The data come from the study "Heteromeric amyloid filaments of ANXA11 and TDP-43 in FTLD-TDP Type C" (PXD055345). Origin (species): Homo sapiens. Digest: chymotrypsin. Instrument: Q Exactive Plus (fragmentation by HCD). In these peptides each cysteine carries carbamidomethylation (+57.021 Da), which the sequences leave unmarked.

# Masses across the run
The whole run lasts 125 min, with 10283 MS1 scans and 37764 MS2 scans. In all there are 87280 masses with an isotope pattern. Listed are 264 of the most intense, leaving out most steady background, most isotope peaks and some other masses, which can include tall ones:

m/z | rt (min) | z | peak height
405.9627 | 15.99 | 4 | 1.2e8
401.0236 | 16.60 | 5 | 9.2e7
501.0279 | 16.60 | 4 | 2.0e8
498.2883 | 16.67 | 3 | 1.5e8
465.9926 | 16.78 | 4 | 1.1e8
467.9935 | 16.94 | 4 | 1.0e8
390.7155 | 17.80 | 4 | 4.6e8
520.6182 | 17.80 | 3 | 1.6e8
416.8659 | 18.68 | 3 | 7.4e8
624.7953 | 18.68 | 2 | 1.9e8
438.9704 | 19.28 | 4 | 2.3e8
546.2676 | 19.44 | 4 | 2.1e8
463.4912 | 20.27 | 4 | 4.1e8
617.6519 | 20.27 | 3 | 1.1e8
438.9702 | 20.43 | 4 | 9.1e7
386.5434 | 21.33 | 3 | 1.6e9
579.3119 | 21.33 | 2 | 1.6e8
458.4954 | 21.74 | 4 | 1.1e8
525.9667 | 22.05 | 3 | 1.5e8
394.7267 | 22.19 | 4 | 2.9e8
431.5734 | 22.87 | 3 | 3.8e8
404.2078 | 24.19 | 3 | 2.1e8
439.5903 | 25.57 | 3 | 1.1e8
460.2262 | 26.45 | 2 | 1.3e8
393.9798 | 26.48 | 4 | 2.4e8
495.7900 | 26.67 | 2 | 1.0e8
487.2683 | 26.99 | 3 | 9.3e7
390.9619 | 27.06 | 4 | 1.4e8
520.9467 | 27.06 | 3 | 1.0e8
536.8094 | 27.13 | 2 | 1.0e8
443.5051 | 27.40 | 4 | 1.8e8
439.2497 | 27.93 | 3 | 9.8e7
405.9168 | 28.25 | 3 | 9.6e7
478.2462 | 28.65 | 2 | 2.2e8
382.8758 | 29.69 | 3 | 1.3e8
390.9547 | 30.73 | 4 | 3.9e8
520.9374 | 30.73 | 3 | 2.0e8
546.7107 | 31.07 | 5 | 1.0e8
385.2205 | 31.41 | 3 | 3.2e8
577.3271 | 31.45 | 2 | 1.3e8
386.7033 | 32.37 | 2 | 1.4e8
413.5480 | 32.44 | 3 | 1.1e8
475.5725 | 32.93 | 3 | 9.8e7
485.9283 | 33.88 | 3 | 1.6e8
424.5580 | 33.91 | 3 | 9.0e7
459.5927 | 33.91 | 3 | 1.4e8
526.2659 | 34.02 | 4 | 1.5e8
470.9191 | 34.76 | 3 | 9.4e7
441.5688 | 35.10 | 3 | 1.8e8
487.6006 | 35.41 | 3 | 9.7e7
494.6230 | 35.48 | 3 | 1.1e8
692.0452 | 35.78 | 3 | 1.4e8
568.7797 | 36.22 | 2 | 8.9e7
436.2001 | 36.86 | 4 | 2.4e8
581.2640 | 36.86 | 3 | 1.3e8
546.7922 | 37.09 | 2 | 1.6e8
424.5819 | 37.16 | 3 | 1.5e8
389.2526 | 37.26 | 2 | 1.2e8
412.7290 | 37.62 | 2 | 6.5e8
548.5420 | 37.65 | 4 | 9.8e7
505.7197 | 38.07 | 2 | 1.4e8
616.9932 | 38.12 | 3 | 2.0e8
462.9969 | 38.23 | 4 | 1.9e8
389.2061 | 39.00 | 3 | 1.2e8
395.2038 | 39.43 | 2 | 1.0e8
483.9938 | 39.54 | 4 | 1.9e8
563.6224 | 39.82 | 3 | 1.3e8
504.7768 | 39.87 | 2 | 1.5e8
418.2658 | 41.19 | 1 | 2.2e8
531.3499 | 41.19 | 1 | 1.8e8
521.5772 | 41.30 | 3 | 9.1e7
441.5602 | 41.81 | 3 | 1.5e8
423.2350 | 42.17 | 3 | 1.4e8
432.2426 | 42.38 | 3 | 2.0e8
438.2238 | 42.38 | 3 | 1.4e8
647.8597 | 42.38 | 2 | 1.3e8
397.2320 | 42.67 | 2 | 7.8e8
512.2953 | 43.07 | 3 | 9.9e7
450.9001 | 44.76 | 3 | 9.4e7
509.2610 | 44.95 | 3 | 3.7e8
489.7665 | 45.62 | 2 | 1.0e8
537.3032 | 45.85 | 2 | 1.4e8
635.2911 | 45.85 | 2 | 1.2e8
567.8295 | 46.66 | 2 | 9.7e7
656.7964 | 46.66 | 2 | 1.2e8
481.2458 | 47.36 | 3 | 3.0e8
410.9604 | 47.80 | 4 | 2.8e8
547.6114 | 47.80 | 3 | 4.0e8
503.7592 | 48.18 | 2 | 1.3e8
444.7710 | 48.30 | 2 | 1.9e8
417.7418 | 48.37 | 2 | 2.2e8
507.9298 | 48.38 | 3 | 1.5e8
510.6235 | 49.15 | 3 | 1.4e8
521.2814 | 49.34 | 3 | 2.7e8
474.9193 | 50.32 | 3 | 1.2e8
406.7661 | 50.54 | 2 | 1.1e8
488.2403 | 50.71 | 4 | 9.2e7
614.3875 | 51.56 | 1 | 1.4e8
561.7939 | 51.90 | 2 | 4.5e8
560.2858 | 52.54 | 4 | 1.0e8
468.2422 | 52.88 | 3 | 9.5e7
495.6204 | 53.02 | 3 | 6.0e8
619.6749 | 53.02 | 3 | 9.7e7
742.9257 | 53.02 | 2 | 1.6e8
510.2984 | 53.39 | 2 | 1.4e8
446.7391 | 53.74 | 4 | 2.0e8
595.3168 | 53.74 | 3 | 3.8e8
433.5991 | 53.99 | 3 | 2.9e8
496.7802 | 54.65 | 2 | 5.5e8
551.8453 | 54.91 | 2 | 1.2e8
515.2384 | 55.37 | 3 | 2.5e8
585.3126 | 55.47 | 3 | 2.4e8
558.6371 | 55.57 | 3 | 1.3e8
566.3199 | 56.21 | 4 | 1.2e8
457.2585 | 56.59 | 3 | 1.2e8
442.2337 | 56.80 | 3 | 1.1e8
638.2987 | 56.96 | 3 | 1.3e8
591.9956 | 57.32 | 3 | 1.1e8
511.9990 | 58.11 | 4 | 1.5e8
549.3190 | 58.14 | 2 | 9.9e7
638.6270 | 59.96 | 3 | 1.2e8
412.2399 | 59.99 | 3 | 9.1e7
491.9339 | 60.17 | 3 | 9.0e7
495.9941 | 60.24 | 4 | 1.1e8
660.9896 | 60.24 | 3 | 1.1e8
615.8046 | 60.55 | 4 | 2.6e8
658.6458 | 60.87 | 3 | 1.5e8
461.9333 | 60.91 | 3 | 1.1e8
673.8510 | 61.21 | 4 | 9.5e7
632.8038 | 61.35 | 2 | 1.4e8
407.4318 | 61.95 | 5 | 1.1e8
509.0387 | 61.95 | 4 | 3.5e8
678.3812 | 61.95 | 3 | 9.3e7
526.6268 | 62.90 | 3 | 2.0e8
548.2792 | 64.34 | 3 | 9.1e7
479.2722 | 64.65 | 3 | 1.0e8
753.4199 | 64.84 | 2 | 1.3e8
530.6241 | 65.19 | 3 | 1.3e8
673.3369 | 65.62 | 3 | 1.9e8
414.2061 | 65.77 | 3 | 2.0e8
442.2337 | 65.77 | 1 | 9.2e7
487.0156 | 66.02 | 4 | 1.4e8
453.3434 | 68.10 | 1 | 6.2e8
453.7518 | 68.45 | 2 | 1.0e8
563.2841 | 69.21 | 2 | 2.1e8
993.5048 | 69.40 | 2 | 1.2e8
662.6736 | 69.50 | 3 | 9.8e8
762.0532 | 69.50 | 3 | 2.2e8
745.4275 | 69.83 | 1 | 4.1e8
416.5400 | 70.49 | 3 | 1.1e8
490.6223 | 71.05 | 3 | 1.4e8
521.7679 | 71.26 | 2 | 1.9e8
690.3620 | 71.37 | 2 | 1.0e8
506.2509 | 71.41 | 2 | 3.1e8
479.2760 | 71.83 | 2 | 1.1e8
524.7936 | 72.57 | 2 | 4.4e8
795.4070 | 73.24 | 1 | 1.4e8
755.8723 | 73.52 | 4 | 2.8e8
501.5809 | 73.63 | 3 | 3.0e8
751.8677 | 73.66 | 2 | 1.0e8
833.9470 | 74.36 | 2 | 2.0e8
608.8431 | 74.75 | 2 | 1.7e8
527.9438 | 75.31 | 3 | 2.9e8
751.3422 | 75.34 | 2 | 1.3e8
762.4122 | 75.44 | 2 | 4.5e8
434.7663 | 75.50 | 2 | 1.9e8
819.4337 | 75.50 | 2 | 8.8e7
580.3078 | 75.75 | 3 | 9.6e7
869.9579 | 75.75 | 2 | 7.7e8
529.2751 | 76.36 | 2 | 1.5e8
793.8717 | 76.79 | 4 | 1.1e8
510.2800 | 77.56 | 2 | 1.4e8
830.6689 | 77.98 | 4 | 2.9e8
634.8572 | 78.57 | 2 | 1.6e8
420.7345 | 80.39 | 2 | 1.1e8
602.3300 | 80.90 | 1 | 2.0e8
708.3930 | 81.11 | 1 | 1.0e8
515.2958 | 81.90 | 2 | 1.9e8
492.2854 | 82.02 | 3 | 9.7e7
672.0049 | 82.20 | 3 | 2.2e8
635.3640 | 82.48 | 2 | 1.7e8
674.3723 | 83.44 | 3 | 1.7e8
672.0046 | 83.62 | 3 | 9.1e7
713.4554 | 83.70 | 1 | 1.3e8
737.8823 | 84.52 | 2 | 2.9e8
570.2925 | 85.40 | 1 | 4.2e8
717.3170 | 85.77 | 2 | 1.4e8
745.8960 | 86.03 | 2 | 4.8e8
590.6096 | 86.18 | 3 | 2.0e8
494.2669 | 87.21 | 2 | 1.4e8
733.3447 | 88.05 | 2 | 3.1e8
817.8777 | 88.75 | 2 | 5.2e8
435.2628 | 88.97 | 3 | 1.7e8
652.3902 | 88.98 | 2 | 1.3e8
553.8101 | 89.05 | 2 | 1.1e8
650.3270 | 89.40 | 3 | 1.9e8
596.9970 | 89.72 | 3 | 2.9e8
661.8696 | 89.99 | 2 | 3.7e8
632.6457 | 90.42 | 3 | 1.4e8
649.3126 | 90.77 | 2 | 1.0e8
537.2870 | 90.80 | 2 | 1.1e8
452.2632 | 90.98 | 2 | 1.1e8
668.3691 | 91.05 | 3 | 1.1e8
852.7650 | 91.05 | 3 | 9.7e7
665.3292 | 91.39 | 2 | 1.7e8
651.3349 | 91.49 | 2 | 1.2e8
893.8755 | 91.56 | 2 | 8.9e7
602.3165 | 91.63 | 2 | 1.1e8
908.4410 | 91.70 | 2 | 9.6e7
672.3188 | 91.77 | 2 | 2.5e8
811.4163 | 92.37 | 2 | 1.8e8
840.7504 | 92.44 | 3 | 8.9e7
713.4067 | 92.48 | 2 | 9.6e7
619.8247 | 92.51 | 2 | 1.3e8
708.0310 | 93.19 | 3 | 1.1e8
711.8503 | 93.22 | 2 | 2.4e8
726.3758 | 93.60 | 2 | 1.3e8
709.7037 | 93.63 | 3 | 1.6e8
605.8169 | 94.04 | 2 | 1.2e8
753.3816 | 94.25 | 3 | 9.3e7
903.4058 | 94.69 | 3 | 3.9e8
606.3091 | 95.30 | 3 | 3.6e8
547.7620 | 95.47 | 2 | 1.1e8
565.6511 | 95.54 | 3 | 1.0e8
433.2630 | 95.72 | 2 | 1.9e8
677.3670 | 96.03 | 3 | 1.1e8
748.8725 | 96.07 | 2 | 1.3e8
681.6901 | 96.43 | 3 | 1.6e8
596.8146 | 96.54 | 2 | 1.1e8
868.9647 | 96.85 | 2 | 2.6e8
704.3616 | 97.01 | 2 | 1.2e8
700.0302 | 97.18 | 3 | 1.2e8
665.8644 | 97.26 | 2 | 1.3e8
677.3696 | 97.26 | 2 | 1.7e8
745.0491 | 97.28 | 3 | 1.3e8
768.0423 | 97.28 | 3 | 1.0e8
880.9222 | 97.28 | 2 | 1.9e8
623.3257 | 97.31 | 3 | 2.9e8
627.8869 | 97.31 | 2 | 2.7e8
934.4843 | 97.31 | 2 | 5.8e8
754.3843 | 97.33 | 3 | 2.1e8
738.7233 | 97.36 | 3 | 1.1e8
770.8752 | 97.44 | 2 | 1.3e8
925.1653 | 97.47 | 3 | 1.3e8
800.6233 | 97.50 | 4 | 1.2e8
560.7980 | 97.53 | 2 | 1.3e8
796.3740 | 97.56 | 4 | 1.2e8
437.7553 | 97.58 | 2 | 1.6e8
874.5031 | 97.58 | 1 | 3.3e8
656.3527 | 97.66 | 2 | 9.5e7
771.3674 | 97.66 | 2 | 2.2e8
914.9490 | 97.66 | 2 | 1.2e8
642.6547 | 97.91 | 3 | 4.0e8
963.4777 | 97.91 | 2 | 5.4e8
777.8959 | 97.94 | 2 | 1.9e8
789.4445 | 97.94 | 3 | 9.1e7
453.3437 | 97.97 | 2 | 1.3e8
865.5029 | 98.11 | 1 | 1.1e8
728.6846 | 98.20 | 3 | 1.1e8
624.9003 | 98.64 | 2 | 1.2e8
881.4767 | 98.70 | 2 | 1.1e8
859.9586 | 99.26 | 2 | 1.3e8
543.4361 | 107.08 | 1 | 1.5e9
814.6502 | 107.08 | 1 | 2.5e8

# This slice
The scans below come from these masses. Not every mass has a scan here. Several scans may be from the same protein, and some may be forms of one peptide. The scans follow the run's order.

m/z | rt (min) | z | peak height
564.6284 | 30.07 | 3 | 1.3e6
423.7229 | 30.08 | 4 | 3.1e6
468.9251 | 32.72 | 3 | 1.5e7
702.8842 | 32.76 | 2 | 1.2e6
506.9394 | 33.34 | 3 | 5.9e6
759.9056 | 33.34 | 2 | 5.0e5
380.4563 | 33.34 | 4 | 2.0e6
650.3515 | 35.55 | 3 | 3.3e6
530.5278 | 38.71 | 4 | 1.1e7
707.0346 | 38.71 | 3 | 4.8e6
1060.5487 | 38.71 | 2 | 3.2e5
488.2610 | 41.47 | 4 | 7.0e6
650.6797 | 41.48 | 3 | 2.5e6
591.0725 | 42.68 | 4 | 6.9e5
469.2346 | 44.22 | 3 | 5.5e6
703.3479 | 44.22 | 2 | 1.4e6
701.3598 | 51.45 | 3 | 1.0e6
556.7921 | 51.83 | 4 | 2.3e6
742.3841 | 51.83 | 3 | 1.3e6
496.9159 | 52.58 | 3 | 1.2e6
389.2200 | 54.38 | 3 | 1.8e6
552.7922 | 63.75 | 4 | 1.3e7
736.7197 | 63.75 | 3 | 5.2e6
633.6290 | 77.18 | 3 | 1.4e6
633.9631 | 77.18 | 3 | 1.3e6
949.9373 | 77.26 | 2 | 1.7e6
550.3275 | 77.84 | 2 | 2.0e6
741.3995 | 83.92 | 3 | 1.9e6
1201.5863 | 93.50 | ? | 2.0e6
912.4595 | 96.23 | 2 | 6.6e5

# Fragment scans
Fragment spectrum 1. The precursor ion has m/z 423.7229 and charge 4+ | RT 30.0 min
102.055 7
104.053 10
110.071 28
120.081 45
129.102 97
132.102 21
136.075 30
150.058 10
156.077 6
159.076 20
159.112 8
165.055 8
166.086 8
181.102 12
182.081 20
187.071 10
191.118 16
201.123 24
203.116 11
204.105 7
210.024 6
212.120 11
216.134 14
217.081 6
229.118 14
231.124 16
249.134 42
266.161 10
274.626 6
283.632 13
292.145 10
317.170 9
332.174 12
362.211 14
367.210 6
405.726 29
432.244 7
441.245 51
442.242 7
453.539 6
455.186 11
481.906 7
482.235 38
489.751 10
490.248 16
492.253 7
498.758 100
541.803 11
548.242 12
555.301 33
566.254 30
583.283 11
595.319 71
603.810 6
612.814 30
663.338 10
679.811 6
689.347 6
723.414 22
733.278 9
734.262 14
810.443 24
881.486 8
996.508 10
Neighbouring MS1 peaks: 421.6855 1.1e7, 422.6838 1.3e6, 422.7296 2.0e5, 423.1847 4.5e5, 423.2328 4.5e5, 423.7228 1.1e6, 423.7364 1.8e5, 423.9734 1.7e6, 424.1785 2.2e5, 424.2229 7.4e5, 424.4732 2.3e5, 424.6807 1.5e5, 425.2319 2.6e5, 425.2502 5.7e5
Possible peptides:
1. KHTTDLDASKIRSGY [99%]
Peak identities:
* 182.081 = y1
* 482.235 = y4
* 595.319 = y5
* 723.414 = y6
* 362.211 = y6(2+)
* 810.443 = y7
* 405.726 = y7(2+)
* 881.486 = y8
* 441.245 = y8(2+)
* 996.508 = y9
* 498.758 = y9(2+)
* 555.301 = y10(2+)
* 612.814 = y11(2+)
* 663.338 = y12(2+)
* 332.174 = y12(4+)
* 266.161 = b2
* 367.210 = b3
* 583.283 = b5
* 292.145 = b5(2+)
* 432.244 = y8-H2O(2+)
* 489.751 = y9-H2O(2+)
* 490.248 = y9-NH3(2+)
* 603.810 = y11-H2O(2+)
* 249.134 = b2-NH3
* 566.254 = b5-NH3
* 283.632 = b5-NH3(2+)
* 159.076 = int AS
* 187.071 = int DA
* 201.123 = int DL-CO
* 216.134 = int SK
* 217.081 = int TD
* 229.118 = int DL
* 455.186 = int HTTD
* 110.071 = imm. H
* 136.075 = imm. Y

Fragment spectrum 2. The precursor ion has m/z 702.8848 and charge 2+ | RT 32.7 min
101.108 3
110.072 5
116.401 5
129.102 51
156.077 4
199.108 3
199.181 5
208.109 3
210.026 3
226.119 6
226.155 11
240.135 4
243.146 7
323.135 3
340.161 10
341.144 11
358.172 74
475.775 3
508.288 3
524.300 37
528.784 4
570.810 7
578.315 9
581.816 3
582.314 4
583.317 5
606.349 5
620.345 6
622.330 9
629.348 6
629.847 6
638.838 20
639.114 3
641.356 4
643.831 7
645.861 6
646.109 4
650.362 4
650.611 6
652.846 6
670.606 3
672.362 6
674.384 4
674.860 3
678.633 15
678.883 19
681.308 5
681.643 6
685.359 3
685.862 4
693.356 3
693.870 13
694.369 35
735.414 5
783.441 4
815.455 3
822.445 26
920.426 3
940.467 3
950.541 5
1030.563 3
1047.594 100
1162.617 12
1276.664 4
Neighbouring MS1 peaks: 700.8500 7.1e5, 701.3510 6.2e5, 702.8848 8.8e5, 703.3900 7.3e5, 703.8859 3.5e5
Possible peptides:
1. KNDPKSINSRVF [99%]
Peak identities:
* 508.288 = y4
* 622.330 = y5
* 735.414 = y6
* 822.445 = y7
* 950.541 = y8
* 475.775 = y8(2+)
* 1047.594 = y9
* 524.300 = y9(2+)
* 1162.617 = y10
* 581.816 = y10(2+)
* 1276.664 = y11
* 638.838 = y11(2+)
* 243.146 = b2
* 358.172 = b3
* 583.317 = b5
* 783.441 = b7
* 570.810 = b10(2+)
* 620.345 = b11(2+)
* 1030.563 = y9-NH3
* 226.119 = b2-NH3
* 340.161 = b3-H2O
* 341.144 = b3-NH3
* 101.108 = a1
* 694.369 = precursor-NH3(2+)
* 226.155 = int PK
* 582.314 = y10(2+) isotope

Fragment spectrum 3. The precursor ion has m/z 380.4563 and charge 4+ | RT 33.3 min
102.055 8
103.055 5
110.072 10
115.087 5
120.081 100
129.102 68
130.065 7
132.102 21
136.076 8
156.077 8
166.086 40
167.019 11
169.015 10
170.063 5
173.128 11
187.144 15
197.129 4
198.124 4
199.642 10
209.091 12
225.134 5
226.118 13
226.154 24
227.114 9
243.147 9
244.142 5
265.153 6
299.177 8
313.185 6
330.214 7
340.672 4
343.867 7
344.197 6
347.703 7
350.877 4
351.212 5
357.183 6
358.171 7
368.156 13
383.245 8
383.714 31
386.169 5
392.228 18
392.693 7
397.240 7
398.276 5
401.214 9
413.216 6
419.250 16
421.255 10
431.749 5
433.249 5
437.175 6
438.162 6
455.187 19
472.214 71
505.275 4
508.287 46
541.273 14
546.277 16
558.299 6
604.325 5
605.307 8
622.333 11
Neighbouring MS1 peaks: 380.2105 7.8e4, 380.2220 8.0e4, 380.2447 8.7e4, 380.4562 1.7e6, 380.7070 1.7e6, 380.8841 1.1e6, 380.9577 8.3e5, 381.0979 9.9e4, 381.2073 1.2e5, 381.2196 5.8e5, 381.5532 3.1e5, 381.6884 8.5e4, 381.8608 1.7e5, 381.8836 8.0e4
Relative to scan 2, this peptide measures about 114.04 Da heavier. The peaks in common include that scan's y4 and y5. Shifted by that mass: scan 2's b2 to 357.183 (b3 here), b3 to 472.214 (b4 here).
Possible peptides:
1. NKNDPKSINSRVF [98%]
Peak identities:
* 166.086 = y1
* 265.153 = y2
* 421.255 = y3
* 508.287 = y4
* 622.333 = y5
* 243.147 = b2
* 357.183 = b3
* 472.214 = b4
* 604.325 = y5-H2O
* 605.307 = y5-NH3
* 225.134 = b2-H2O
* 226.118 = b2-NH3
* 455.187 = b4-NH3
* 340.672 = b6-NH3(2+)
* 541.273 = b10-NH3(2+)
* 226.154 = int PK
* 244.142 = int SR
* 313.185 = int PKS
* 358.171 = int KND
* 120.081 = imm. F

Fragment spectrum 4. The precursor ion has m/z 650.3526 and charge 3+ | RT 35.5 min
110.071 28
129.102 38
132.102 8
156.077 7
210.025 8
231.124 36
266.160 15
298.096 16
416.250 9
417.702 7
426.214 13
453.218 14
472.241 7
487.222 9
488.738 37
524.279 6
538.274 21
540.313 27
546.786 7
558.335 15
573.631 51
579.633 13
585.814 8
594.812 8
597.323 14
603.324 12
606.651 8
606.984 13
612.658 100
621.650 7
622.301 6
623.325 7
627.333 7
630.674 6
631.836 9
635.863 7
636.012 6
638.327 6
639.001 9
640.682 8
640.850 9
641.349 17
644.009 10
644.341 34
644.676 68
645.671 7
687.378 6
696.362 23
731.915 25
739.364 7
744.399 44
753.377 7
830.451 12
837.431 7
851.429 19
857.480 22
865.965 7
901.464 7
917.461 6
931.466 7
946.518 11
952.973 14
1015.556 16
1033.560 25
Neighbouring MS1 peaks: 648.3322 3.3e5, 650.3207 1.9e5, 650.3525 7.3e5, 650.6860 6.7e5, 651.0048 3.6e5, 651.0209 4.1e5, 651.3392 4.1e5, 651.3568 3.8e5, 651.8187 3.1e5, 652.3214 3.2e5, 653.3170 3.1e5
Possible peptides:
1. SNERHARAAVLGENGRVL [90%]
Peak identities:
* 132.102 = y1
* 558.335 = y5
* 687.378 = y6
* 744.399 = y7
* 857.480 = y8
* 731.915 = y14(2+)
* 540.313 = y15(3+)
* 487.222 = b4
* 851.429 = b7
* 426.214 = b7(2+)
* 546.786 = b10(2+)
* 603.324 = b11(2+)
* 631.836 = b12(2+)
* 696.362 = b13(2+)
* 753.377 = b14(2+)
* 865.965 = y16-NH3(2+)
* 417.702 = b7-NH3(2+)
* 453.218 = b8-NH3(2+)
* 488.738 = b9-NH3(2+)
* 538.274 = b10-NH3(2+)
* 594.812 = b11-NH3(2+)
* 623.325 = b12-NH3(2+)
* 644.341 = precursor-H2O(3+)
* 644.676 = precursor-NH3(3+)
* 110.071 = imm. H

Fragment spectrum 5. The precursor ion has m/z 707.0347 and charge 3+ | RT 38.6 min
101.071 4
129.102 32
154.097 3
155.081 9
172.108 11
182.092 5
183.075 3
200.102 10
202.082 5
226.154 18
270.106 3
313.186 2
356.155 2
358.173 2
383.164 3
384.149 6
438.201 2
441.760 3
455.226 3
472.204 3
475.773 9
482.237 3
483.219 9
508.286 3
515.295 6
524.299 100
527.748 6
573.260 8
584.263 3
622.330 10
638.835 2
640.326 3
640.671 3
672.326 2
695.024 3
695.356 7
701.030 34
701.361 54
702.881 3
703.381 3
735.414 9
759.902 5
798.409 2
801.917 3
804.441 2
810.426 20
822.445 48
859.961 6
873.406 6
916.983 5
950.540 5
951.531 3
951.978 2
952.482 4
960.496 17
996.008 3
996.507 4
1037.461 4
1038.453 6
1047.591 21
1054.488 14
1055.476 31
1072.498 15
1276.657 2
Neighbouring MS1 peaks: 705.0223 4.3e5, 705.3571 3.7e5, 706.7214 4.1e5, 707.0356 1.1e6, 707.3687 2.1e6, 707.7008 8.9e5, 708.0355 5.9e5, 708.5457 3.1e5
Relative to scan 3, the neutral mass is about 600.29 Da heavier. Recurring here: that scan's y4 and y5. Moved by the same mass: scan 3's b4 to 1072.498 (b10 here).
Possible peptides:
1. QASNVTNKNDPKSINSRVF [99%]
Peak identities:
* 508.286 = y4
* 622.330 = y5
* 735.414 = y6
* 822.445 = y7
* 950.540 = y8
* 475.773 = y8(2+)
* 1047.591 = y9
* 524.299 = y9(2+)
* 1276.657 = y11
* 638.835 = y11(2+)
* 702.881 = y12(2+)
* 759.902 = y13(2+)
* 810.426 = y14(2+)
* 859.961 = y15(2+)
* 916.983 = y16(2+)
* 960.496 = y17(2+)
* 640.671 = y17(3+)
* 996.008 = y18(2+)
* 200.102 = b2
* 1072.498 = b10
* 804.441 = y7-H2O
* 515.295 = y9-H2O(2+)
* 801.917 = y14-NH3(2+)
* 951.978 = y17-NH3(2+)
* 182.092 = b2-H2O
* 183.075 = b2-NH3
* 270.106 = b3-NH3
* 383.164 = b4-H2O
* 384.149 = b4-NH3
* 482.237 = b5-H2O
* 483.219 = b5-NH3
* 584.263 = b6-NH3
* 1054.488 = b10-H2O
* 1055.476 = b10-NH3
* 527.748 = b10-H2O(2+)
* 640.326 = b12-H2O(2+)
* 101.071 = a1
* 172.108 = a2
* 701.030 = precursor-H2O(3+)
* 701.361 = precursor-NH3(3+)
* 202.082 = int SN
* 226.154 = int PK
* 313.186 = int PKS
* 358.173 = int KND
* 455.226 = int KNDP
* 703.381 = y12(2+) isotope
* 952.482 = y17-NH3(2+) isotope
* 996.507 = y18(2+) isotope

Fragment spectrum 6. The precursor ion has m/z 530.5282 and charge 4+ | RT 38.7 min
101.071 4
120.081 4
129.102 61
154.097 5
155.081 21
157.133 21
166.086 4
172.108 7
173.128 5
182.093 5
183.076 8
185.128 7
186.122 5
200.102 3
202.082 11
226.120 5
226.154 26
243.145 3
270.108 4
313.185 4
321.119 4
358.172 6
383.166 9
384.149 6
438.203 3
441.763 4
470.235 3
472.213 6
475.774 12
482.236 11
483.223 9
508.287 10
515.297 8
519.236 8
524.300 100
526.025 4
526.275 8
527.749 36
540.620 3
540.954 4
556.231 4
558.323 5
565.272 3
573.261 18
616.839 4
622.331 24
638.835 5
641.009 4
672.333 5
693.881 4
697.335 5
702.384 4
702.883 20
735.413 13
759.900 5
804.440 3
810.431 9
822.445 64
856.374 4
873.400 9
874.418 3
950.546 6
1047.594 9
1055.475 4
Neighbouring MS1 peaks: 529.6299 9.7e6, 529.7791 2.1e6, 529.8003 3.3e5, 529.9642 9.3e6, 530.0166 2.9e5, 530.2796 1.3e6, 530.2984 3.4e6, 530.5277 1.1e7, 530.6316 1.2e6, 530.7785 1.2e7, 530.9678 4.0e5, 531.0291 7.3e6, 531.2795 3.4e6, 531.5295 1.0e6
Same neutral mass as scan 5, in a different charge state and at about the same time. Recurring here: that scan's y8, y8(2+), y9, y9(2+), y11(2+), y12(2+), y13(2+) and y14(2+).
Possible peptides:
1. QASNVTNKNDPKSINSRVF [99%]
Peak identities:
* 166.086 = y1
* 508.287 = y4
* 622.331 = y5
* 735.413 = y6
* 822.445 = y7
* 950.546 = y8
* 475.774 = y8(2+)
* 1047.594 = y9
* 524.300 = y9(2+)
* 638.835 = y11(2+)
* 702.883 = y12(2+)
* 759.900 = y13(2+)
* 810.431 = y14(2+)
* 540.620 = y14(3+)
* 200.102 = b2
* 804.440 = y7-H2O
* 515.297 = y9-H2O(2+)
* 693.881 = y12-H2O(2+)
* 182.093 = b2-H2O
* 183.076 = b2-NH3
* 270.108 = b3-NH3
* 383.166 = b4-H2O
* 384.149 = b4-NH3
* 482.236 = b5-H2O
* 483.223 = b5-NH3
* 470.235 = b9-H2O(2+)
* 1055.475 = b10-NH3
* 527.749 = b10-H2O(2+)
* 101.071 = a1
* 172.108 = a2
* 526.025 = precursor-H2O(4+)
* 526.275 = precursor-NH3(4+)
* 202.082 = int SN
* 226.154 = int PK
* 243.145 = int NK
* 313.185 = int PKS
* 358.172 = int KND
* 472.213 = int NKND
* 120.081 = imm. F
* 540.954 = y14(3+) isotope

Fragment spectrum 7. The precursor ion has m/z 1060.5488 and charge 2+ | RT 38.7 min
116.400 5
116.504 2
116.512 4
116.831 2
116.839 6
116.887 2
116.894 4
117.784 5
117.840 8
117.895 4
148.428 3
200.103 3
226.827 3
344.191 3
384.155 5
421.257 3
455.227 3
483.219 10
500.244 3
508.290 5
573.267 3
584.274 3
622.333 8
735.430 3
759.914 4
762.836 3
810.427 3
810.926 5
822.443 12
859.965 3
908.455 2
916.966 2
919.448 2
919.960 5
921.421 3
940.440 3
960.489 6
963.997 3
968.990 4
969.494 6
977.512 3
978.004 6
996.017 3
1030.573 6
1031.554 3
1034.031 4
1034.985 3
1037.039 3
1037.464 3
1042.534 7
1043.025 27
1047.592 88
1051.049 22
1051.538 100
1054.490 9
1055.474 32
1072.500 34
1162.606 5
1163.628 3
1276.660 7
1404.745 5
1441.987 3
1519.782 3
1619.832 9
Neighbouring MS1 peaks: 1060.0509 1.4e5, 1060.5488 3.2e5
Possible peptides:
1. QASNVTNKNDPKSINSRVF picked at isotope +1 [99%]
Peak identities:
* 421.257 = y3
* 508.290 = y4
* 622.333 = y5
* 822.443 = y7
* 1047.592 = y9
* 1162.606 = y10
* 1276.660 = y11
* 1404.745 = y12
* 759.914 = y13(2+)
* 1619.832 = y14
* 810.427 = y14(2+)
* 859.965 = y15(2+)
* 960.489 = y17(2+)
* 996.017 = y18(2+)
* 200.103 = b2
* 500.244 = b5
* 1072.500 = b10
* 977.512 = b18(2+)
* 1030.573 = y9-NH3
* 908.455 = y16-NH3(2+)
* 384.155 = b4-NH3
* 483.219 = b5-NH3
* 584.274 = b6-NH3
* 940.440 = b9-NH3
* 1054.490 = b10-H2O
* 1055.474 = b10-NH3
* 919.448 = b17-NH3(2+)
* 968.990 = b18-NH3(2+)
* 1051.049 = precursor-H2O(2+)
* 1051.538 = precursor-NH3(2+)
* 344.191 = int TNK
* 455.227 = int KNDP
* 810.926 = y14(2+) isotope
* 969.494 = b18-NH3(2+) isotope

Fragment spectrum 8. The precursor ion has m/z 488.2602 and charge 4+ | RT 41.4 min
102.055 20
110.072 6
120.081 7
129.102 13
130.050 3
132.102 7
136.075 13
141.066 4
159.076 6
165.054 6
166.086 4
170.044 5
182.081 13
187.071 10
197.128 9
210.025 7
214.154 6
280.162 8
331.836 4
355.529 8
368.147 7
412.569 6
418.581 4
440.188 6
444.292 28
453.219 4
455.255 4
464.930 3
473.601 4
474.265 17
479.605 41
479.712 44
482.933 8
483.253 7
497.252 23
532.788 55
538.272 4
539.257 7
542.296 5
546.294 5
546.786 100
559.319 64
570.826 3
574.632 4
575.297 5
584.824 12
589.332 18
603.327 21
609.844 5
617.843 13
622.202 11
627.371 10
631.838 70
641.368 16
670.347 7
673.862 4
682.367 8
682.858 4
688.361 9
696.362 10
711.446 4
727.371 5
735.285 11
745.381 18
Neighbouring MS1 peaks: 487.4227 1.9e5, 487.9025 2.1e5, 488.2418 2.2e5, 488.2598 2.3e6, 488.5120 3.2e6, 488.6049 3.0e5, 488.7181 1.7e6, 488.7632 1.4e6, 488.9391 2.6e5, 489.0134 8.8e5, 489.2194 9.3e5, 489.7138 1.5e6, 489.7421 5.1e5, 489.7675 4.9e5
Relative to scan 4, the neutral mass is about 0.98 Da heavier. Recurring here: that scan's b10(2+), b11(2+), b12(2+), b13(2+) and y1. Moved by the same mass: scan 4's y5 to 559.319, y6 to 688.361, y7 to 745.381.
Possible peptides:
1. SNERHARAAVLGEN(+0.98)GRVL [90%]
Peak identities:
* 132.102 = y1
* 444.292 = y4
* 559.319 = y5
* 280.162 = y5(2+)
* 688.361 = y6
* 745.381 = y7
* 497.252 = b9(2+)
* 331.836 = b9(3+)
* 546.786 = b10(2+)
* 603.327 = b11(2+)
* 631.838 = b12(2+)
* 696.362 = b13(2+)
* 542.296 = y5-NH3
* 670.347 = y6-H2O
* 727.371 = y7-H2O
* 453.219 = b8-NH3(2+)
* 538.272 = b10-NH3(2+)
* 159.076 = int GE-CO
* 187.071 = int GE
* 102.055 = imm. E
* 110.072 = imm. H

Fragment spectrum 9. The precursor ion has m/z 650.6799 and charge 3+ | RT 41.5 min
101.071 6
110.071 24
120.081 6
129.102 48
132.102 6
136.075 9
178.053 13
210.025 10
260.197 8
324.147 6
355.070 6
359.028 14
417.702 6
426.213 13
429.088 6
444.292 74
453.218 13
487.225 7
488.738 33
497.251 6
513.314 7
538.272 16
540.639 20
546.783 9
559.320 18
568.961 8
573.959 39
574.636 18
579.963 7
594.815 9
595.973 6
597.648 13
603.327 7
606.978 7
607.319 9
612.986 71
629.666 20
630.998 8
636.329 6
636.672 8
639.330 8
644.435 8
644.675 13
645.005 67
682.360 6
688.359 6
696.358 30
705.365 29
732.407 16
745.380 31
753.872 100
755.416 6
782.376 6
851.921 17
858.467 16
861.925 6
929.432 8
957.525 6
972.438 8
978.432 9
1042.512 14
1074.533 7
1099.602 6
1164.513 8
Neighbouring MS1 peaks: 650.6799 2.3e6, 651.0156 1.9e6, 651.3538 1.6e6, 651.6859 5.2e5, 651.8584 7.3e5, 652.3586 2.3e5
Same neutral mass as scan 8, at another charge and at about the same time. Recurring here: scan 8's b10(2+), b11(2+), b13(2+), y1, y4, y5, y6 and y7.
Possible peptides:
1. SNERHARAAVLGEN(+0.98)GRVL [99%]
Peak identities:
* 132.102 = y1
* 444.292 = y4
* 559.320 = y5
* 688.359 = y6
* 745.380 = y7
* 858.467 = y8
* 957.525 = y9
* 1099.602 = y11
* 732.407 = y14(2+)
* 540.639 = y15(3+)
* 487.225 = b4
* 426.213 = b7(2+)
* 497.251 = b9(2+)
* 546.783 = b10(2+)
* 603.327 = b11(2+)
* 696.358 = b13(2+)
* 753.872 = b14(2+)
* 782.376 = b15(2+)
* 417.702 = b7-NH3(2+)
* 453.218 = b8-NH3(2+)
* 488.738 = b9-NH3(2+)
* 538.272 = b10-NH3(2+)
* 594.815 = b11-NH3(2+)
* 851.921 = b16-NH3(2+)
* 644.675 = precursor-H2O(3+)
* 645.005 = precursor-NH3(3+)
* 110.071 = imm. H

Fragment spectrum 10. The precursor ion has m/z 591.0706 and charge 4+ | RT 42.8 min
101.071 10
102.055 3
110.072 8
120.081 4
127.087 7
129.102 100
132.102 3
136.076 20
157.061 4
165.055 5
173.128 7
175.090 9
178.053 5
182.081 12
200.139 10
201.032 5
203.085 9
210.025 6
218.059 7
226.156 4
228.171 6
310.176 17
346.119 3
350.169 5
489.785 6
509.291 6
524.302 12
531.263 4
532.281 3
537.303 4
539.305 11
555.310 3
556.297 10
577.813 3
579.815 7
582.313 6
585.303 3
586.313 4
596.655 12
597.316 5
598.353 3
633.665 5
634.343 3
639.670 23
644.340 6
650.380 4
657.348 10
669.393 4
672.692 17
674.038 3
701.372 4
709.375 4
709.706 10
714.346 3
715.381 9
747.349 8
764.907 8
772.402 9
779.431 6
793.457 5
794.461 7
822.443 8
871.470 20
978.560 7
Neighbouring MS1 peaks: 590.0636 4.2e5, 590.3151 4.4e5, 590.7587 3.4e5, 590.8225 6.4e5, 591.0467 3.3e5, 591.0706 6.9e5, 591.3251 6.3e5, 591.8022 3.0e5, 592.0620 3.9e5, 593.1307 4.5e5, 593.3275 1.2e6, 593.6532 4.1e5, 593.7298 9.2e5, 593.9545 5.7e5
Possible peptides:
1. KLQASNVTNKNDPKSINSRVF picked at isotope +1 [35%]
2. KLQASNVTN(+0.98)KNDPKSINSRVF [5%]
3. KLQASNVTNKN(+0.98)DPKSINSRVF [5%]
4. KLQASN(+0.98)VTNKNDPKSINSRVF [5%]
A deamidated peptide is hard to tell from a heavier isotope of the unmodified one.
Peak identities (best match):
* 822.443 = y7
* 524.302 = y9(2+)
* 657.348 = b12(2+)
* 586.313 = precursor-H2O(4+)
* 101.071 = imm. Q
* 120.081 = imm. F

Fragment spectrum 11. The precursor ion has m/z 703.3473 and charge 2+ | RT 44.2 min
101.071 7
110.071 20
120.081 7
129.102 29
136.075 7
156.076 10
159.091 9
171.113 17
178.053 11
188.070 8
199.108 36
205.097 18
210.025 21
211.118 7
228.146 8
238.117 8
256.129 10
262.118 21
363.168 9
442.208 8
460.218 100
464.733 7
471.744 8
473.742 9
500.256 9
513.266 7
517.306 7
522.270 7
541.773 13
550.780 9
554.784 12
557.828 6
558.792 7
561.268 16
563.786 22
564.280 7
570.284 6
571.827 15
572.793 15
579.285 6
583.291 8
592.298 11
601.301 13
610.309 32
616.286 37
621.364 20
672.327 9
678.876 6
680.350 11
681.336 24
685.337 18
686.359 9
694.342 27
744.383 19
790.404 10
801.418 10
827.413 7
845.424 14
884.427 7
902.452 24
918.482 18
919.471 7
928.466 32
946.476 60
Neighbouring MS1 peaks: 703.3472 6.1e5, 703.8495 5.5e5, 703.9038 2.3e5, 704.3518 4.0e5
Possible peptides:
1. ARLCDKTTPTGW [99%]
Peak identities:
* 205.097 = y1
* 262.118 = y2
* 363.168 = y3
* 460.218 = y4
* 561.268 = y5
* 790.404 = y7
* 228.146 = b2
* 616.286 = b5
* 744.383 = b6
* 845.424 = b7
* 946.476 = b8
* 473.742 = b8(2+)
* 522.270 = b9(2+)
* 572.793 = b10(2+)
* 601.301 = b11(2+)
* 442.208 = y4-H2O
* 211.118 = b2-NH3
* 827.413 = b7-H2O
* 928.466 = b8-H2O
* 464.733 = b8-H2O(2+)
* 513.266 = b9-H2O(2+)
* 563.786 = b10-H2O(2+)
* 564.280 = b10-NH3(2+)
* 592.298 = b11-H2O(2+)
* 918.482 = a8
* 694.342 = precursor-H2O(2+)
* 171.113 = int TP-CO
* 199.108 = int TP
* 238.117 = int PTG-H2O
* 256.129 = int PTG
* 159.091 = imm. W

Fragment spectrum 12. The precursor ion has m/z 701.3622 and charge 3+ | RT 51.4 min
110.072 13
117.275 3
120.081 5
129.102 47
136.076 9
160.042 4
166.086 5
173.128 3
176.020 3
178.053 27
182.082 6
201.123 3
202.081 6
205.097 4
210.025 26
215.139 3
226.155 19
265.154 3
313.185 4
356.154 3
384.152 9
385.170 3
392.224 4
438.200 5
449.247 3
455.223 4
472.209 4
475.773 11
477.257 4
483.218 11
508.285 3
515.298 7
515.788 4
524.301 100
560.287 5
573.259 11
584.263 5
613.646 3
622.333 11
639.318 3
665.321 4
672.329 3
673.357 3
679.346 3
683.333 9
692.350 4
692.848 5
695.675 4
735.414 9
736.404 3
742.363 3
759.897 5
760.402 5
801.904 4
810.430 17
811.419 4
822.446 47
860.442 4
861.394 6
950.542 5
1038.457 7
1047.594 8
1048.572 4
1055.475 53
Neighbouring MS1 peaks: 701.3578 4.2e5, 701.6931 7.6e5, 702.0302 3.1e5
Against scan 5, this peptide measures about 17.02 Da lighter. Recurring here: that scan's y6, y7, y8, y8(2+), y9, y9(2+), y13(2+) and y14(2+). Moved by the same mass: that scan's b10 to 1055.475.
Possible peptides:
1. (-17.03)-QASNVTNKNDPKSINSRVF [99%]
Peak identities:
* 166.086 = y1
* 265.154 = y2
* 508.285 = y4
* 622.333 = y5
* 735.414 = y6
* 822.446 = y7
* 950.542 = y8
* 475.773 = y8(2+)
* 1047.594 = y9
* 524.301 = y9(2+)
* 759.897 = y13(2+)
* 810.430 = y14(2+)
* 384.152 = b4
* 483.218 = b5
* 584.263 = b6
* 1055.475 = b10
* 515.298 = y9-H2O(2+)
* 515.788 = y9-NH3(2+)
* 1038.457 = b10-NH3
* 356.154 = a4
* 455.223 = a5
* 695.675 = precursor-NH3(3+)
* 173.128 = int VT-CO
* 201.123 = int VT
* 202.081 = int SN
* 226.155 = int PK
* 313.185 = int PKS
* 120.081 = imm. F
* 760.402 = y13(2+) isotope

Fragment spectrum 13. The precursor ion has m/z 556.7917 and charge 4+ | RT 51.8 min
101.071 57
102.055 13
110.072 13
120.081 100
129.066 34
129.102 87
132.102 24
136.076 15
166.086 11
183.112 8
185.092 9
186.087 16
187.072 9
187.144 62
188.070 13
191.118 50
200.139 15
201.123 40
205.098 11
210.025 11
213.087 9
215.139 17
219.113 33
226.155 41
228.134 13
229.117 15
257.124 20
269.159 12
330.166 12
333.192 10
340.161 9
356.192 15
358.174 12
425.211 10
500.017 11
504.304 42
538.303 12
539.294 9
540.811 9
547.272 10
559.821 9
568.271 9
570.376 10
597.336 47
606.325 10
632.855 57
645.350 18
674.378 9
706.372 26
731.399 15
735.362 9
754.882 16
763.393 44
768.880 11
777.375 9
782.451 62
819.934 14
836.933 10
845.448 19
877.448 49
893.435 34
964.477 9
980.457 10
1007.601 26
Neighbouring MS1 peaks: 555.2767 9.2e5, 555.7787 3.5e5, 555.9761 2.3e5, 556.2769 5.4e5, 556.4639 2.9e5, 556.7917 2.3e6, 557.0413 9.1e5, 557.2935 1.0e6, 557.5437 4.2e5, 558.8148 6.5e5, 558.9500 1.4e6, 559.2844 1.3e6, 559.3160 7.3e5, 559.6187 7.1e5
Possible peptides:
1. AGQTLDINM(+15.99)AGEPKPDRPKGL [99%]
Peak identities:
* 132.102 = y1
* 570.376 = y5
* 782.451 = y7
* 1007.601 = y9
* 504.304 = y9(2+)
* 597.336 = y11(2+)
* 632.855 = y12(2+)
* 706.372 = y13(2+)
* 763.393 = y14(2+)
* 819.934 = y15(2+)
* 877.448 = y16(2+)
* 129.066 = b2
* 257.124 = b3
* 358.174 = b4
* 559.821 = y10-H2O(2+)
* 674.378 = y13-CH4SO(2+)
* 731.399 = y14-CH4SO(2+)
* 754.882 = y14-NH3(2+)
* 845.448 = y16-CH4SO(2+)
* 340.161 = b4-H2O
* 568.271 = b6-H2O
* 101.071 = a2
* 330.166 = int TLD
* 102.055 = imm. E

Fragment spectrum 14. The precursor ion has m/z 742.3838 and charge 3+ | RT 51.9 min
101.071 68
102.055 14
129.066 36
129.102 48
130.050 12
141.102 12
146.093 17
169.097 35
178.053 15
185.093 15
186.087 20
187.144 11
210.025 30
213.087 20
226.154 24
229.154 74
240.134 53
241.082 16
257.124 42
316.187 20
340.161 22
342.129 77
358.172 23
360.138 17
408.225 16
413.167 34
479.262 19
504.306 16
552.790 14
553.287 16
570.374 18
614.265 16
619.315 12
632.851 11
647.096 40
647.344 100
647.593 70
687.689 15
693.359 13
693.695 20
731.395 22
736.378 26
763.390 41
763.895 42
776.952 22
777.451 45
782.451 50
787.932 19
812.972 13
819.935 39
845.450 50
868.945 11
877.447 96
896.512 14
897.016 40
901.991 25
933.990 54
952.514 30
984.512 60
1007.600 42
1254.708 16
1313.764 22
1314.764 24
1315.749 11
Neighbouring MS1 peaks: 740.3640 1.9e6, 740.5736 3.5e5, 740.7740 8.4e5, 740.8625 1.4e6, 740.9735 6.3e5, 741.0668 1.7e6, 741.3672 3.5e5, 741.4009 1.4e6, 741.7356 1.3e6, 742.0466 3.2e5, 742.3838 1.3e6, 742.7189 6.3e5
Possible peptides:
1. AGQTLDINM(+15.99)AGEPKPDRPKGL picked at isotope +1 [99%]
Peak identities:
* 570.374 = y5
* 782.451 = y7
* 1007.600 = y9
* 504.306 = y9(2+)
* 632.851 = y12(2+)
* 763.390 = y14(2+)
* 819.935 = y15(2+)
* 877.447 = y16(2+)
* 933.990 = y17(2+)
* 984.512 = y18(2+)
* 129.066 = b2
* 257.124 = b3
* 358.172 = b4
* 731.395 = y14-CH4SO(2+)
* 787.932 = y15-CH4SO(2+)
* 845.450 = y16-CH4SO(2+)
* 901.991 = y17-CH4SO(2+)
* 952.514 = y18-CH4SO(2+)
* 340.161 = b4-H2O
* 101.071 = a2
* 736.378 = precursor-NH3(3+)
* 102.055 = imm. E
* 763.895 = y14(2+) isotope

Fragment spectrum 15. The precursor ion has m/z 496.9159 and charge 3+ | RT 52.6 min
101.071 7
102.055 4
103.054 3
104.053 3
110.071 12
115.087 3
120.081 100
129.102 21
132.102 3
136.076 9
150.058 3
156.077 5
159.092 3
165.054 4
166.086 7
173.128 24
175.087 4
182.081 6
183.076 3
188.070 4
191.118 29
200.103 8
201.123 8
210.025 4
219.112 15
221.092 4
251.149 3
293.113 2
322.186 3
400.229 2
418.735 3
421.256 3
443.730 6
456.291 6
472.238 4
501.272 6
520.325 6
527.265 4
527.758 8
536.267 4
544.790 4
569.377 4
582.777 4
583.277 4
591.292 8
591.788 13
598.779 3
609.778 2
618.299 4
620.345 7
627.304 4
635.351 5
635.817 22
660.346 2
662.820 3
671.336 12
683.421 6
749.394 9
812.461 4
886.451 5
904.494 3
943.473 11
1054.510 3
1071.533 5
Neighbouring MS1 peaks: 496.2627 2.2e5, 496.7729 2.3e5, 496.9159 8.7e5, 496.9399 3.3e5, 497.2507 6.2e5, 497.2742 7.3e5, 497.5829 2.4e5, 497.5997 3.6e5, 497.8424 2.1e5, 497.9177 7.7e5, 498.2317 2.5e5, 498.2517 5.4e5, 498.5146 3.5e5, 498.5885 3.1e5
Possible peptides:
1. FAAQQGHNDVVRF [99%]
Peak identities:
* 166.086 = y1
* 322.186 = y2
* 421.256 = y3
* 520.325 = y4
* 635.351 = y5
* 749.394 = y6
* 886.451 = y7
* 443.730 = y7(2+)
* 943.473 = y8
* 472.238 = y8(2+)
* 1071.533 = y9
* 536.267 = y9(2+)
* 635.817 = y11(2+)
* 671.336 = y12(2+)
* 219.112 = b2
* 1054.510 = y9-NH3
* 527.265 = y9-H2O(2+)
* 527.758 = y9-NH3(2+)
* 591.292 = y10-H2O(2+)
* 591.788 = y10-NH3(2+)
* 627.304 = y11-NH3(2+)
* 662.820 = y12-NH3(2+)
* 191.118 = a2
* 200.103 = int AQ
* 101.071 = imm. Q
* 110.071 = imm. H
* 120.081 = imm. F

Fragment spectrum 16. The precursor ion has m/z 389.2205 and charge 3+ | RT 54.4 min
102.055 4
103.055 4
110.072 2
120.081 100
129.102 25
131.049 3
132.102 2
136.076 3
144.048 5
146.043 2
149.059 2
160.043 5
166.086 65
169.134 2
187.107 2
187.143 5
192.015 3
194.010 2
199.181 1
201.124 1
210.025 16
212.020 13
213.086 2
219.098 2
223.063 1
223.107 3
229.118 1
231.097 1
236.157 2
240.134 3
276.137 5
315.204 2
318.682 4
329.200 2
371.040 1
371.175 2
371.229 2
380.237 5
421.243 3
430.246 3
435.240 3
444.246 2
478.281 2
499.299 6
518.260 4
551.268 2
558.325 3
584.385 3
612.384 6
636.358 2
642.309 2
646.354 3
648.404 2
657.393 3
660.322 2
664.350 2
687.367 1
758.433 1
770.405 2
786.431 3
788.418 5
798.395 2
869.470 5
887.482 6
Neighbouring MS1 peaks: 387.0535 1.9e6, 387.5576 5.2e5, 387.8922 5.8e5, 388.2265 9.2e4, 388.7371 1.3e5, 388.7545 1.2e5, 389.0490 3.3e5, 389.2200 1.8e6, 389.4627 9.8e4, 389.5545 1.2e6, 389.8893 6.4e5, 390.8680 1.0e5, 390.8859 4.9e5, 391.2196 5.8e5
Possible peptides:
1. VKKSDVETIF [98%]
Peak identities:
* 166.086 = y1
* 558.325 = b5
* 657.393 = b6
* 329.200 = b6(2+)
* 786.431 = b7
* 887.482 = b8
* 444.246 = b8(2+)
* 869.470 = b8-H2O
* 435.240 = b8-H2O(2+)
* 201.124 = int VE-CO
* 213.086 = int ET-H2O
* 229.118 = int VE
* 231.097 = int ET
* 102.055 = imm. E
* 120.081 = imm. F

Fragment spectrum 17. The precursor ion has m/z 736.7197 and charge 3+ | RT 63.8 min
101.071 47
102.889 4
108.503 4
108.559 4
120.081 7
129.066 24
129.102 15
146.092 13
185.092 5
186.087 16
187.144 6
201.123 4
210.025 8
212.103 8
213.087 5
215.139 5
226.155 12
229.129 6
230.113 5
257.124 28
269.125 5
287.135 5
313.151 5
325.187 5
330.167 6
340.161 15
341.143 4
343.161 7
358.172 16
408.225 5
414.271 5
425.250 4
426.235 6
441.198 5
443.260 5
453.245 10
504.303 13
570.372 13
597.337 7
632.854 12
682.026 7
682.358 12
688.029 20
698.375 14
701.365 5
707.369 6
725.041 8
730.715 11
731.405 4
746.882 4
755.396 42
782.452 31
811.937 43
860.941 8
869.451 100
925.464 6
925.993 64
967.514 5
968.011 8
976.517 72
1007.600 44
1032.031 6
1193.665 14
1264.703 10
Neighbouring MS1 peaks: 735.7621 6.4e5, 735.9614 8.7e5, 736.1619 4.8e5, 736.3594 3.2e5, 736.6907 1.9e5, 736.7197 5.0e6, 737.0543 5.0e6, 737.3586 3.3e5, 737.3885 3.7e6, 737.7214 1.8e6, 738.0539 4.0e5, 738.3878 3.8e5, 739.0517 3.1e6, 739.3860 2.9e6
Against scan 13, the neutral mass is about 16.00 Da lighter. Recurring here: scan 13's b3, b4, y5, y7, y9, y9(2+), y11(2+) and y12(2+). Shifted by that mass, divided by the ion's charge: that scan's y13(2+) to 698.375, y14(2+) to 755.396, y15(2+) to 811.937, y16(2+) to 869.451.
Possible peptides:
1. AGQTLDINMAGEPKPDRPKGL [99%]
Peak identities:
* 414.271 = y4
* 570.372 = y5
* 782.452 = y7
* 1007.600 = y9
* 504.303 = y9(2+)
* 1193.665 = y11
* 597.337 = y11(2+)
* 1264.703 = y12
* 632.854 = y12(2+)
* 698.375 = y13(2+)
* 755.396 = y14(2+)
* 811.937 = y15(2+)
* 869.451 = y16(2+)
* 925.993 = y17(2+)
* 976.517 = y18(2+)
* 129.066 = b2
* 257.124 = b3
* 358.172 = b4
* 746.882 = y14-NH3(2+)
* 860.941 = y16-NH3(2+)
* 967.514 = y18-H2O(2+)
* 968.011 = y18-NH3(2+)
* 1032.031 = y19-NH3(2+)
* 340.161 = b4-H2O
* 341.143 = b4-NH3
* 453.245 = b5-H2O
* 101.071 = a2
* 229.129 = a3
* 730.715 = precursor-H2O(3+)
* 185.092 = int PD-CO
* 186.087 = int GQ
* 187.144 = int TL-CO
* 212.103 = int QT-H2O
* 213.087 = int PD
* 215.139 = int TL
* 226.155 = int PK
* 230.113 = int QT
* 269.125 = int GQT-H2O
* 287.135 = int GQT
* 330.167 = int TLD
* 343.161 = int DIN

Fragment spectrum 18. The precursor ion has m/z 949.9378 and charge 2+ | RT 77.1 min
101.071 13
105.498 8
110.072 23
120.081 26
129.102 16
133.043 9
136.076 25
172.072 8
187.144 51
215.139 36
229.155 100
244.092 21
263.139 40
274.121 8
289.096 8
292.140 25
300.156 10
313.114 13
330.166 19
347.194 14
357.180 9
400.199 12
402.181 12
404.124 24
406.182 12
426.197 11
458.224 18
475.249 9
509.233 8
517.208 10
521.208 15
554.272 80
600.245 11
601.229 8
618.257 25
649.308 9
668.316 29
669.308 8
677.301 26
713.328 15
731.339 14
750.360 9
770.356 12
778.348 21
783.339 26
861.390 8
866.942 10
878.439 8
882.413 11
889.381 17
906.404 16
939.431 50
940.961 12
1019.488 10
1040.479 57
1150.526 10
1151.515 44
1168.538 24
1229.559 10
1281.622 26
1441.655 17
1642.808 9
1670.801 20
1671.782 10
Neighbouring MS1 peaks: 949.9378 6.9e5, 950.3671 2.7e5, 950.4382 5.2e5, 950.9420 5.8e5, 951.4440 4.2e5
Possible peptides:
1. TLDQCIQTGVDNPGHPF [99%]
Peak identities:
* 263.139 = y2
* 400.199 = y3
* 554.272 = y5
* 668.316 = y6
* 783.339 = y7
* 882.413 = y8
* 939.431 = y9
* 1040.479 = y10
* 1168.538 = y11
* 1281.622 = y12
* 1441.655 = y13
* 215.139 = b2
* 330.166 = b3
* 458.224 = b4
* 618.257 = b5
* 731.339 = b6
* 1150.526 = y11-H2O
* 1151.515 = y11-NH3
* 600.245 = b5-H2O
* 601.229 = b5-NH3
* 713.328 = b6-H2O
* 187.144 = a2
* 244.092 = int DQ
* 274.121 = int CI
* 289.096 = int QC
* 292.140 = int PGH
* 357.180 = int LDQ
* 402.181 = int QCI
* 404.124 = int DQC
* 406.182 = int NPGH
* 426.197 = int VDNP
* 517.208 = int LDQC
* 101.071 = imm. Q
* 110.072 = imm. H
* 120.081 = imm. F
* 133.043 = imm. C(cam)

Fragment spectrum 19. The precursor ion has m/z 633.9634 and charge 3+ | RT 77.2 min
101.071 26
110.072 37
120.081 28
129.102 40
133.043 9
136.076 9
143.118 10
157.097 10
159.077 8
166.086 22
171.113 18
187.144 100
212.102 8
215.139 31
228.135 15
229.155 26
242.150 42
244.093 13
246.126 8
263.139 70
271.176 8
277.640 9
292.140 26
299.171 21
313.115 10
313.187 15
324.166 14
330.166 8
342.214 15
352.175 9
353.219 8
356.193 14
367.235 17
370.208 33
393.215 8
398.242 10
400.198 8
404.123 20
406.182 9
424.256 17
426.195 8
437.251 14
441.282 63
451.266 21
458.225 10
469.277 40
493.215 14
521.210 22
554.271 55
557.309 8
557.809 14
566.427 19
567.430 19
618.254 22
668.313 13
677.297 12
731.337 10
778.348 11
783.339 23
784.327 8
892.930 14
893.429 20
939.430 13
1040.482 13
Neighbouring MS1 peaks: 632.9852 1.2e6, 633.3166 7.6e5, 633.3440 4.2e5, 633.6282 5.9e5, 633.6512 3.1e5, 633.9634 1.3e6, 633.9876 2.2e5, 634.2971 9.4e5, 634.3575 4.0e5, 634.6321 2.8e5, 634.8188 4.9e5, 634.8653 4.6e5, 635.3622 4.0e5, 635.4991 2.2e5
Possible peptides:
1. TLDQCIQTGVDNPGHPF picked at isotope +1 [99%]
Peak identities:
* 166.086 = y1
* 263.139 = y2
* 400.198 = y3
* 554.271 = y5
* 277.640 = y5(2+)
* 668.313 = y6
* 783.339 = y7
* 939.430 = y9
* 1040.482 = y10
* 215.139 = b2
* 330.166 = b3
* 458.225 = b4
* 618.254 = b5
* 731.337 = b6
* 187.144 = a2
* 292.140 = int PGH
* 404.123 = int DQC
* 406.182 = int NPGH
* 426.195 = int VDNP
* 101.071 = imm. Q
* 110.072 = imm. H
* 120.081 = imm. F
* 133.043 = imm. C(cam)

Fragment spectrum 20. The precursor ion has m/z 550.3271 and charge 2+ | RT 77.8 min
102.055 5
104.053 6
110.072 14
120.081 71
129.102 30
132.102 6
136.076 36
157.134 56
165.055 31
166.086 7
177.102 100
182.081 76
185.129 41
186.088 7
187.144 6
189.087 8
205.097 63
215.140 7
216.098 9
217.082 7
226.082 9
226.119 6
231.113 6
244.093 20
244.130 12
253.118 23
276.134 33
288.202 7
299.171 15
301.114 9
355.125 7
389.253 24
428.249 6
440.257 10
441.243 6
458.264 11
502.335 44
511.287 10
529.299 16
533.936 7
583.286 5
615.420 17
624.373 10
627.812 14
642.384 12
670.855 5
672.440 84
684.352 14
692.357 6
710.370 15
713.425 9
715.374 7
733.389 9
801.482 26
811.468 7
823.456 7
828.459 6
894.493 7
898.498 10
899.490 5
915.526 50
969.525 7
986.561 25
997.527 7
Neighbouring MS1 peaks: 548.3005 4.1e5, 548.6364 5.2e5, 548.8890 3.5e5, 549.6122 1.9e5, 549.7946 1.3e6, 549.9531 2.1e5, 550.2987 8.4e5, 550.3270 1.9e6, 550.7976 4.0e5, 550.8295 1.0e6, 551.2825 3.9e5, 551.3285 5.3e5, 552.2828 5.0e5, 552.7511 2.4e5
Possible peptides:
1. LANEGLITRL [99%]
Peak identities:
* 132.102 = y1
* 288.202 = y2
* 389.253 = y3
* 502.335 = y4
* 615.420 = y5
* 672.440 = y6
* 801.482 = y7
* 915.526 = y8
* 458.264 = y8(2+)
* 986.561 = y9
* 185.129 = b2
* 299.171 = b3
* 898.498 = y8-NH3
* 157.134 = a2
* 301.114 = int NEG
* 102.055 = imm. E
Likely also present: GFAIDKTIAY, 2+, precursor 549.80. Ions: y1 182.081, b2 205.097, y2 253.118, b3 276.134, y6 710.370, b7 733.389, y7 823.456, y8 894.493

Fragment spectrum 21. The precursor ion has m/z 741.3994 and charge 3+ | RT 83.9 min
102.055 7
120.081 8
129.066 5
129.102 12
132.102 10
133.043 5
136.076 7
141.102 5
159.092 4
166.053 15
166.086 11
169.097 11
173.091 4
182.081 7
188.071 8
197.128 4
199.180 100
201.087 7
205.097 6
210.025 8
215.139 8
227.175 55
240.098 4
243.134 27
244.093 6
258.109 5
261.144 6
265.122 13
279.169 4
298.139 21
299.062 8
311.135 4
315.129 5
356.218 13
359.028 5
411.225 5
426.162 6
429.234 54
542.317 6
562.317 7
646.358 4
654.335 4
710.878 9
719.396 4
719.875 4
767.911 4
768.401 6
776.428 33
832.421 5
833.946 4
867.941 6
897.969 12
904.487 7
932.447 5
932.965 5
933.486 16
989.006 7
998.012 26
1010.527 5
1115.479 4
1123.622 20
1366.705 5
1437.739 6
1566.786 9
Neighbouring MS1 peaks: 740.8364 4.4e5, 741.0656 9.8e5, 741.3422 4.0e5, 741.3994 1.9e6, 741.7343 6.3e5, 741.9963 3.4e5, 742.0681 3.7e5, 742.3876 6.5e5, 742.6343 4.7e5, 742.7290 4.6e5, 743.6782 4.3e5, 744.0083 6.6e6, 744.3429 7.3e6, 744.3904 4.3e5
Possible peptides:
1. LLEAGADPSLRNKANELPAEL picked at isotope +1 [99%]
Peak identities:
* 132.102 = y1
* 261.144 = y2
* 429.234 = y4
* 542.317 = y5
* 776.428 = y14(2+)
* 833.946 = y15(2+)
* 897.969 = y17(2+)
* 933.486 = y18(2+)
* 998.012 = y19(2+)
* 227.175 = b2
* 356.218 = b3
* 1123.622 = b11
* 243.134 = y2-H2O
* 411.225 = y4-H2O
* 719.396 = y13-NH3(2+)
* 767.911 = y14-NH3(2+)
* 989.006 = y19-H2O(2+)
* 199.180 = a2
* 129.066 = int AG
* 141.102 = int PA-CO
* 169.097 = int PA
* 173.091 = int EA-CO
* 201.087 = int EA
* 240.098 = int EAG-H2O
* 244.093 = int NE
* 258.109 = int EAG
* 298.139 = int PAE
* 315.129 = int ANE
* 102.055 = imm. E

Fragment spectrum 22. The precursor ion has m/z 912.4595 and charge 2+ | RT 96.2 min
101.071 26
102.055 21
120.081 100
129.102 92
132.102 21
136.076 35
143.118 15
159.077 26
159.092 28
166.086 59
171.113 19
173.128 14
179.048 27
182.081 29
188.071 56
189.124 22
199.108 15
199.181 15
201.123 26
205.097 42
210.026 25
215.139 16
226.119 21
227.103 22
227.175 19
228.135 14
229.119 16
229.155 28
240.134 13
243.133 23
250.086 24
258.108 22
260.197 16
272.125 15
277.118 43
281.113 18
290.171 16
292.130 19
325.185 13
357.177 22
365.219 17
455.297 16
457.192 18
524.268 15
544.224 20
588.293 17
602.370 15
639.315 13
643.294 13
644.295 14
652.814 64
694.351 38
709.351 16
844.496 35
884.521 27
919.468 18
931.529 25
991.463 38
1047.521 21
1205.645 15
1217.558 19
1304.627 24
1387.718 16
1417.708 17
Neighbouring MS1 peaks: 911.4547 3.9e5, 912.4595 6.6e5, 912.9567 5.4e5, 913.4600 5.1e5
Possible peptides:
1. KNVIFEISPTEEVGDF [90%]
Peak identities:
* 166.086 = y1
* 281.113 = y2
* 455.297 = b4
* 602.370 = b5
* 844.496 = b7
* 931.529 = b8
* 1387.718 = b12
* 694.351 = b12(2+)
* 226.119 = b2-NH3
* 325.185 = b3-NH3
* 272.125 = int VGD
* 457.192 = int PTEE
* 102.055 = imm. E
* 120.081 = imm. F

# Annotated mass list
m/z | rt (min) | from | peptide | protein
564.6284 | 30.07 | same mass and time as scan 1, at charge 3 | KHTTDLDASKIRSGY | CKMT1A
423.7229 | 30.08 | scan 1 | KHTTDLDASKIRSGY | CKMT1A
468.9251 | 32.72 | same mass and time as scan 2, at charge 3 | KNDPKSINSRVF | RALY (or a close relative)
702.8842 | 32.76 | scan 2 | KNDPKSINSRVF | RALY (or a close relative)
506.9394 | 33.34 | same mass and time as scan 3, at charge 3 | NKNDPKSINSRVF | RALY (or a close relative)
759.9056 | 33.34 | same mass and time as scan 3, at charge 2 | NKNDPKSINSRVF | RALY (or a close relative)
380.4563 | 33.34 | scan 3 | NKNDPKSINSRVF | RALY (or a close relative)
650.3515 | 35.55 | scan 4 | SNERHARAAVLGENGRVL | RALY
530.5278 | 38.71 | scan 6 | QASNVTNKNDPKSINSRVF | RALY
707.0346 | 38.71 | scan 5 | QASNVTNKNDPKSINSRVF | RALY
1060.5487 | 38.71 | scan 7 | QASNVTNKNDPKSINSRVF picked at isotope +1 | RALY
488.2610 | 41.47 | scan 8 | SNERHARAAVLGEN(+0.98)GRVL | RALY
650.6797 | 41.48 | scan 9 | SNERHARAAVLGEN(+0.98)GRVL | RALY
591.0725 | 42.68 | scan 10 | KLQASNVTNKNDPKSINSRVF picked at isotope +1 (only a guess) | RALY, if the peptide is right
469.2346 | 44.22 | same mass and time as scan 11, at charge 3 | ARLCDKTTPTGW | CKMT1A
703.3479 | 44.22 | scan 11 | ARLCDKTTPTGW | CKMT1A
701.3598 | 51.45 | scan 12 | (-17.03)-QASNVTNKNDPKSINSRVF | RALY
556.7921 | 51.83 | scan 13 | AGQTLDINM(+15.99)AGEPKPDRPKGL | RALY
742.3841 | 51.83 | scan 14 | AGQTLDINM(+15.99)AGEPKPDRPKGL picked at isotope +1 | RALY
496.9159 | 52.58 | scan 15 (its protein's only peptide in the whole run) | FAAQQGHNDVVRF | ANKRD29 (rests on one peptide)
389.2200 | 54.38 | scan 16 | VKKSDVETIF | RALY
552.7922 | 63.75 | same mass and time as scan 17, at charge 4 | AGQTLDINMAGEPKPDRPKGL | RALY
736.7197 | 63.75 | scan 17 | AGQTLDINMAGEPKPDRPKGL | RALY
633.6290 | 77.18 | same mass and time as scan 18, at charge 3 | TLDQCIQTGVDNPGHPF | CKMT1A (or a close relative)
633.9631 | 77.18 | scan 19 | TLDQCIQTGVDNPGHPF picked at isotope +1 | CKMT1A (or a close relative)
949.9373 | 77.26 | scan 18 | TLDQCIQTGVDNPGHPF | CKMT1A (or a close relative)
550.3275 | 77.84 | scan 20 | LANEGLITRL | IQGAP1
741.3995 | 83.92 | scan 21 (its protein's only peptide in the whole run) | LLEAGADPSLRNKANELPAEL picked at isotope +1 | ANKRD29 (rests on one peptide)
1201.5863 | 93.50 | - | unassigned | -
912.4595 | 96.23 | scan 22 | KNVIFEISPTEEVGDF | IQGAP1

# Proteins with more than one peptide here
- Scans 1, 11, 18 and 19: 3 peptides of Creatine kinase U-type, mitochondrial (CKMT1A, P12532). These scans cover residues 73-101 and 139-153 of its 417 residues. 1 of the peptides could also come from a close relative.
- Scans 2, 3, 4, 5, 6, 7, 8, 9, 12, 13, 14, 16 and 17: 6 peptides of RNA-binding protein Raly (RALY, Q9UKM9). These scans cover residues 6-24, 33-42 and 63-101 of its 306 residues. 2 of the peptides could also come from a close relative. Scan 10 may belong here too.
- Scans 15 and 21: 2 peptides of Ankyrin repeat domain-containing protein 29 (ANKRD29, Q8N6D5). These scans cover residues 85-97 and 262-282 of its 301 residues.
- Scans 20 and 22: 2 peptides of Ras GTPase-activating-like protein IQGAP1 (IQGAP1, P46940). These scans cover residues 743-752 and 1586-1601 of its 1657 residues.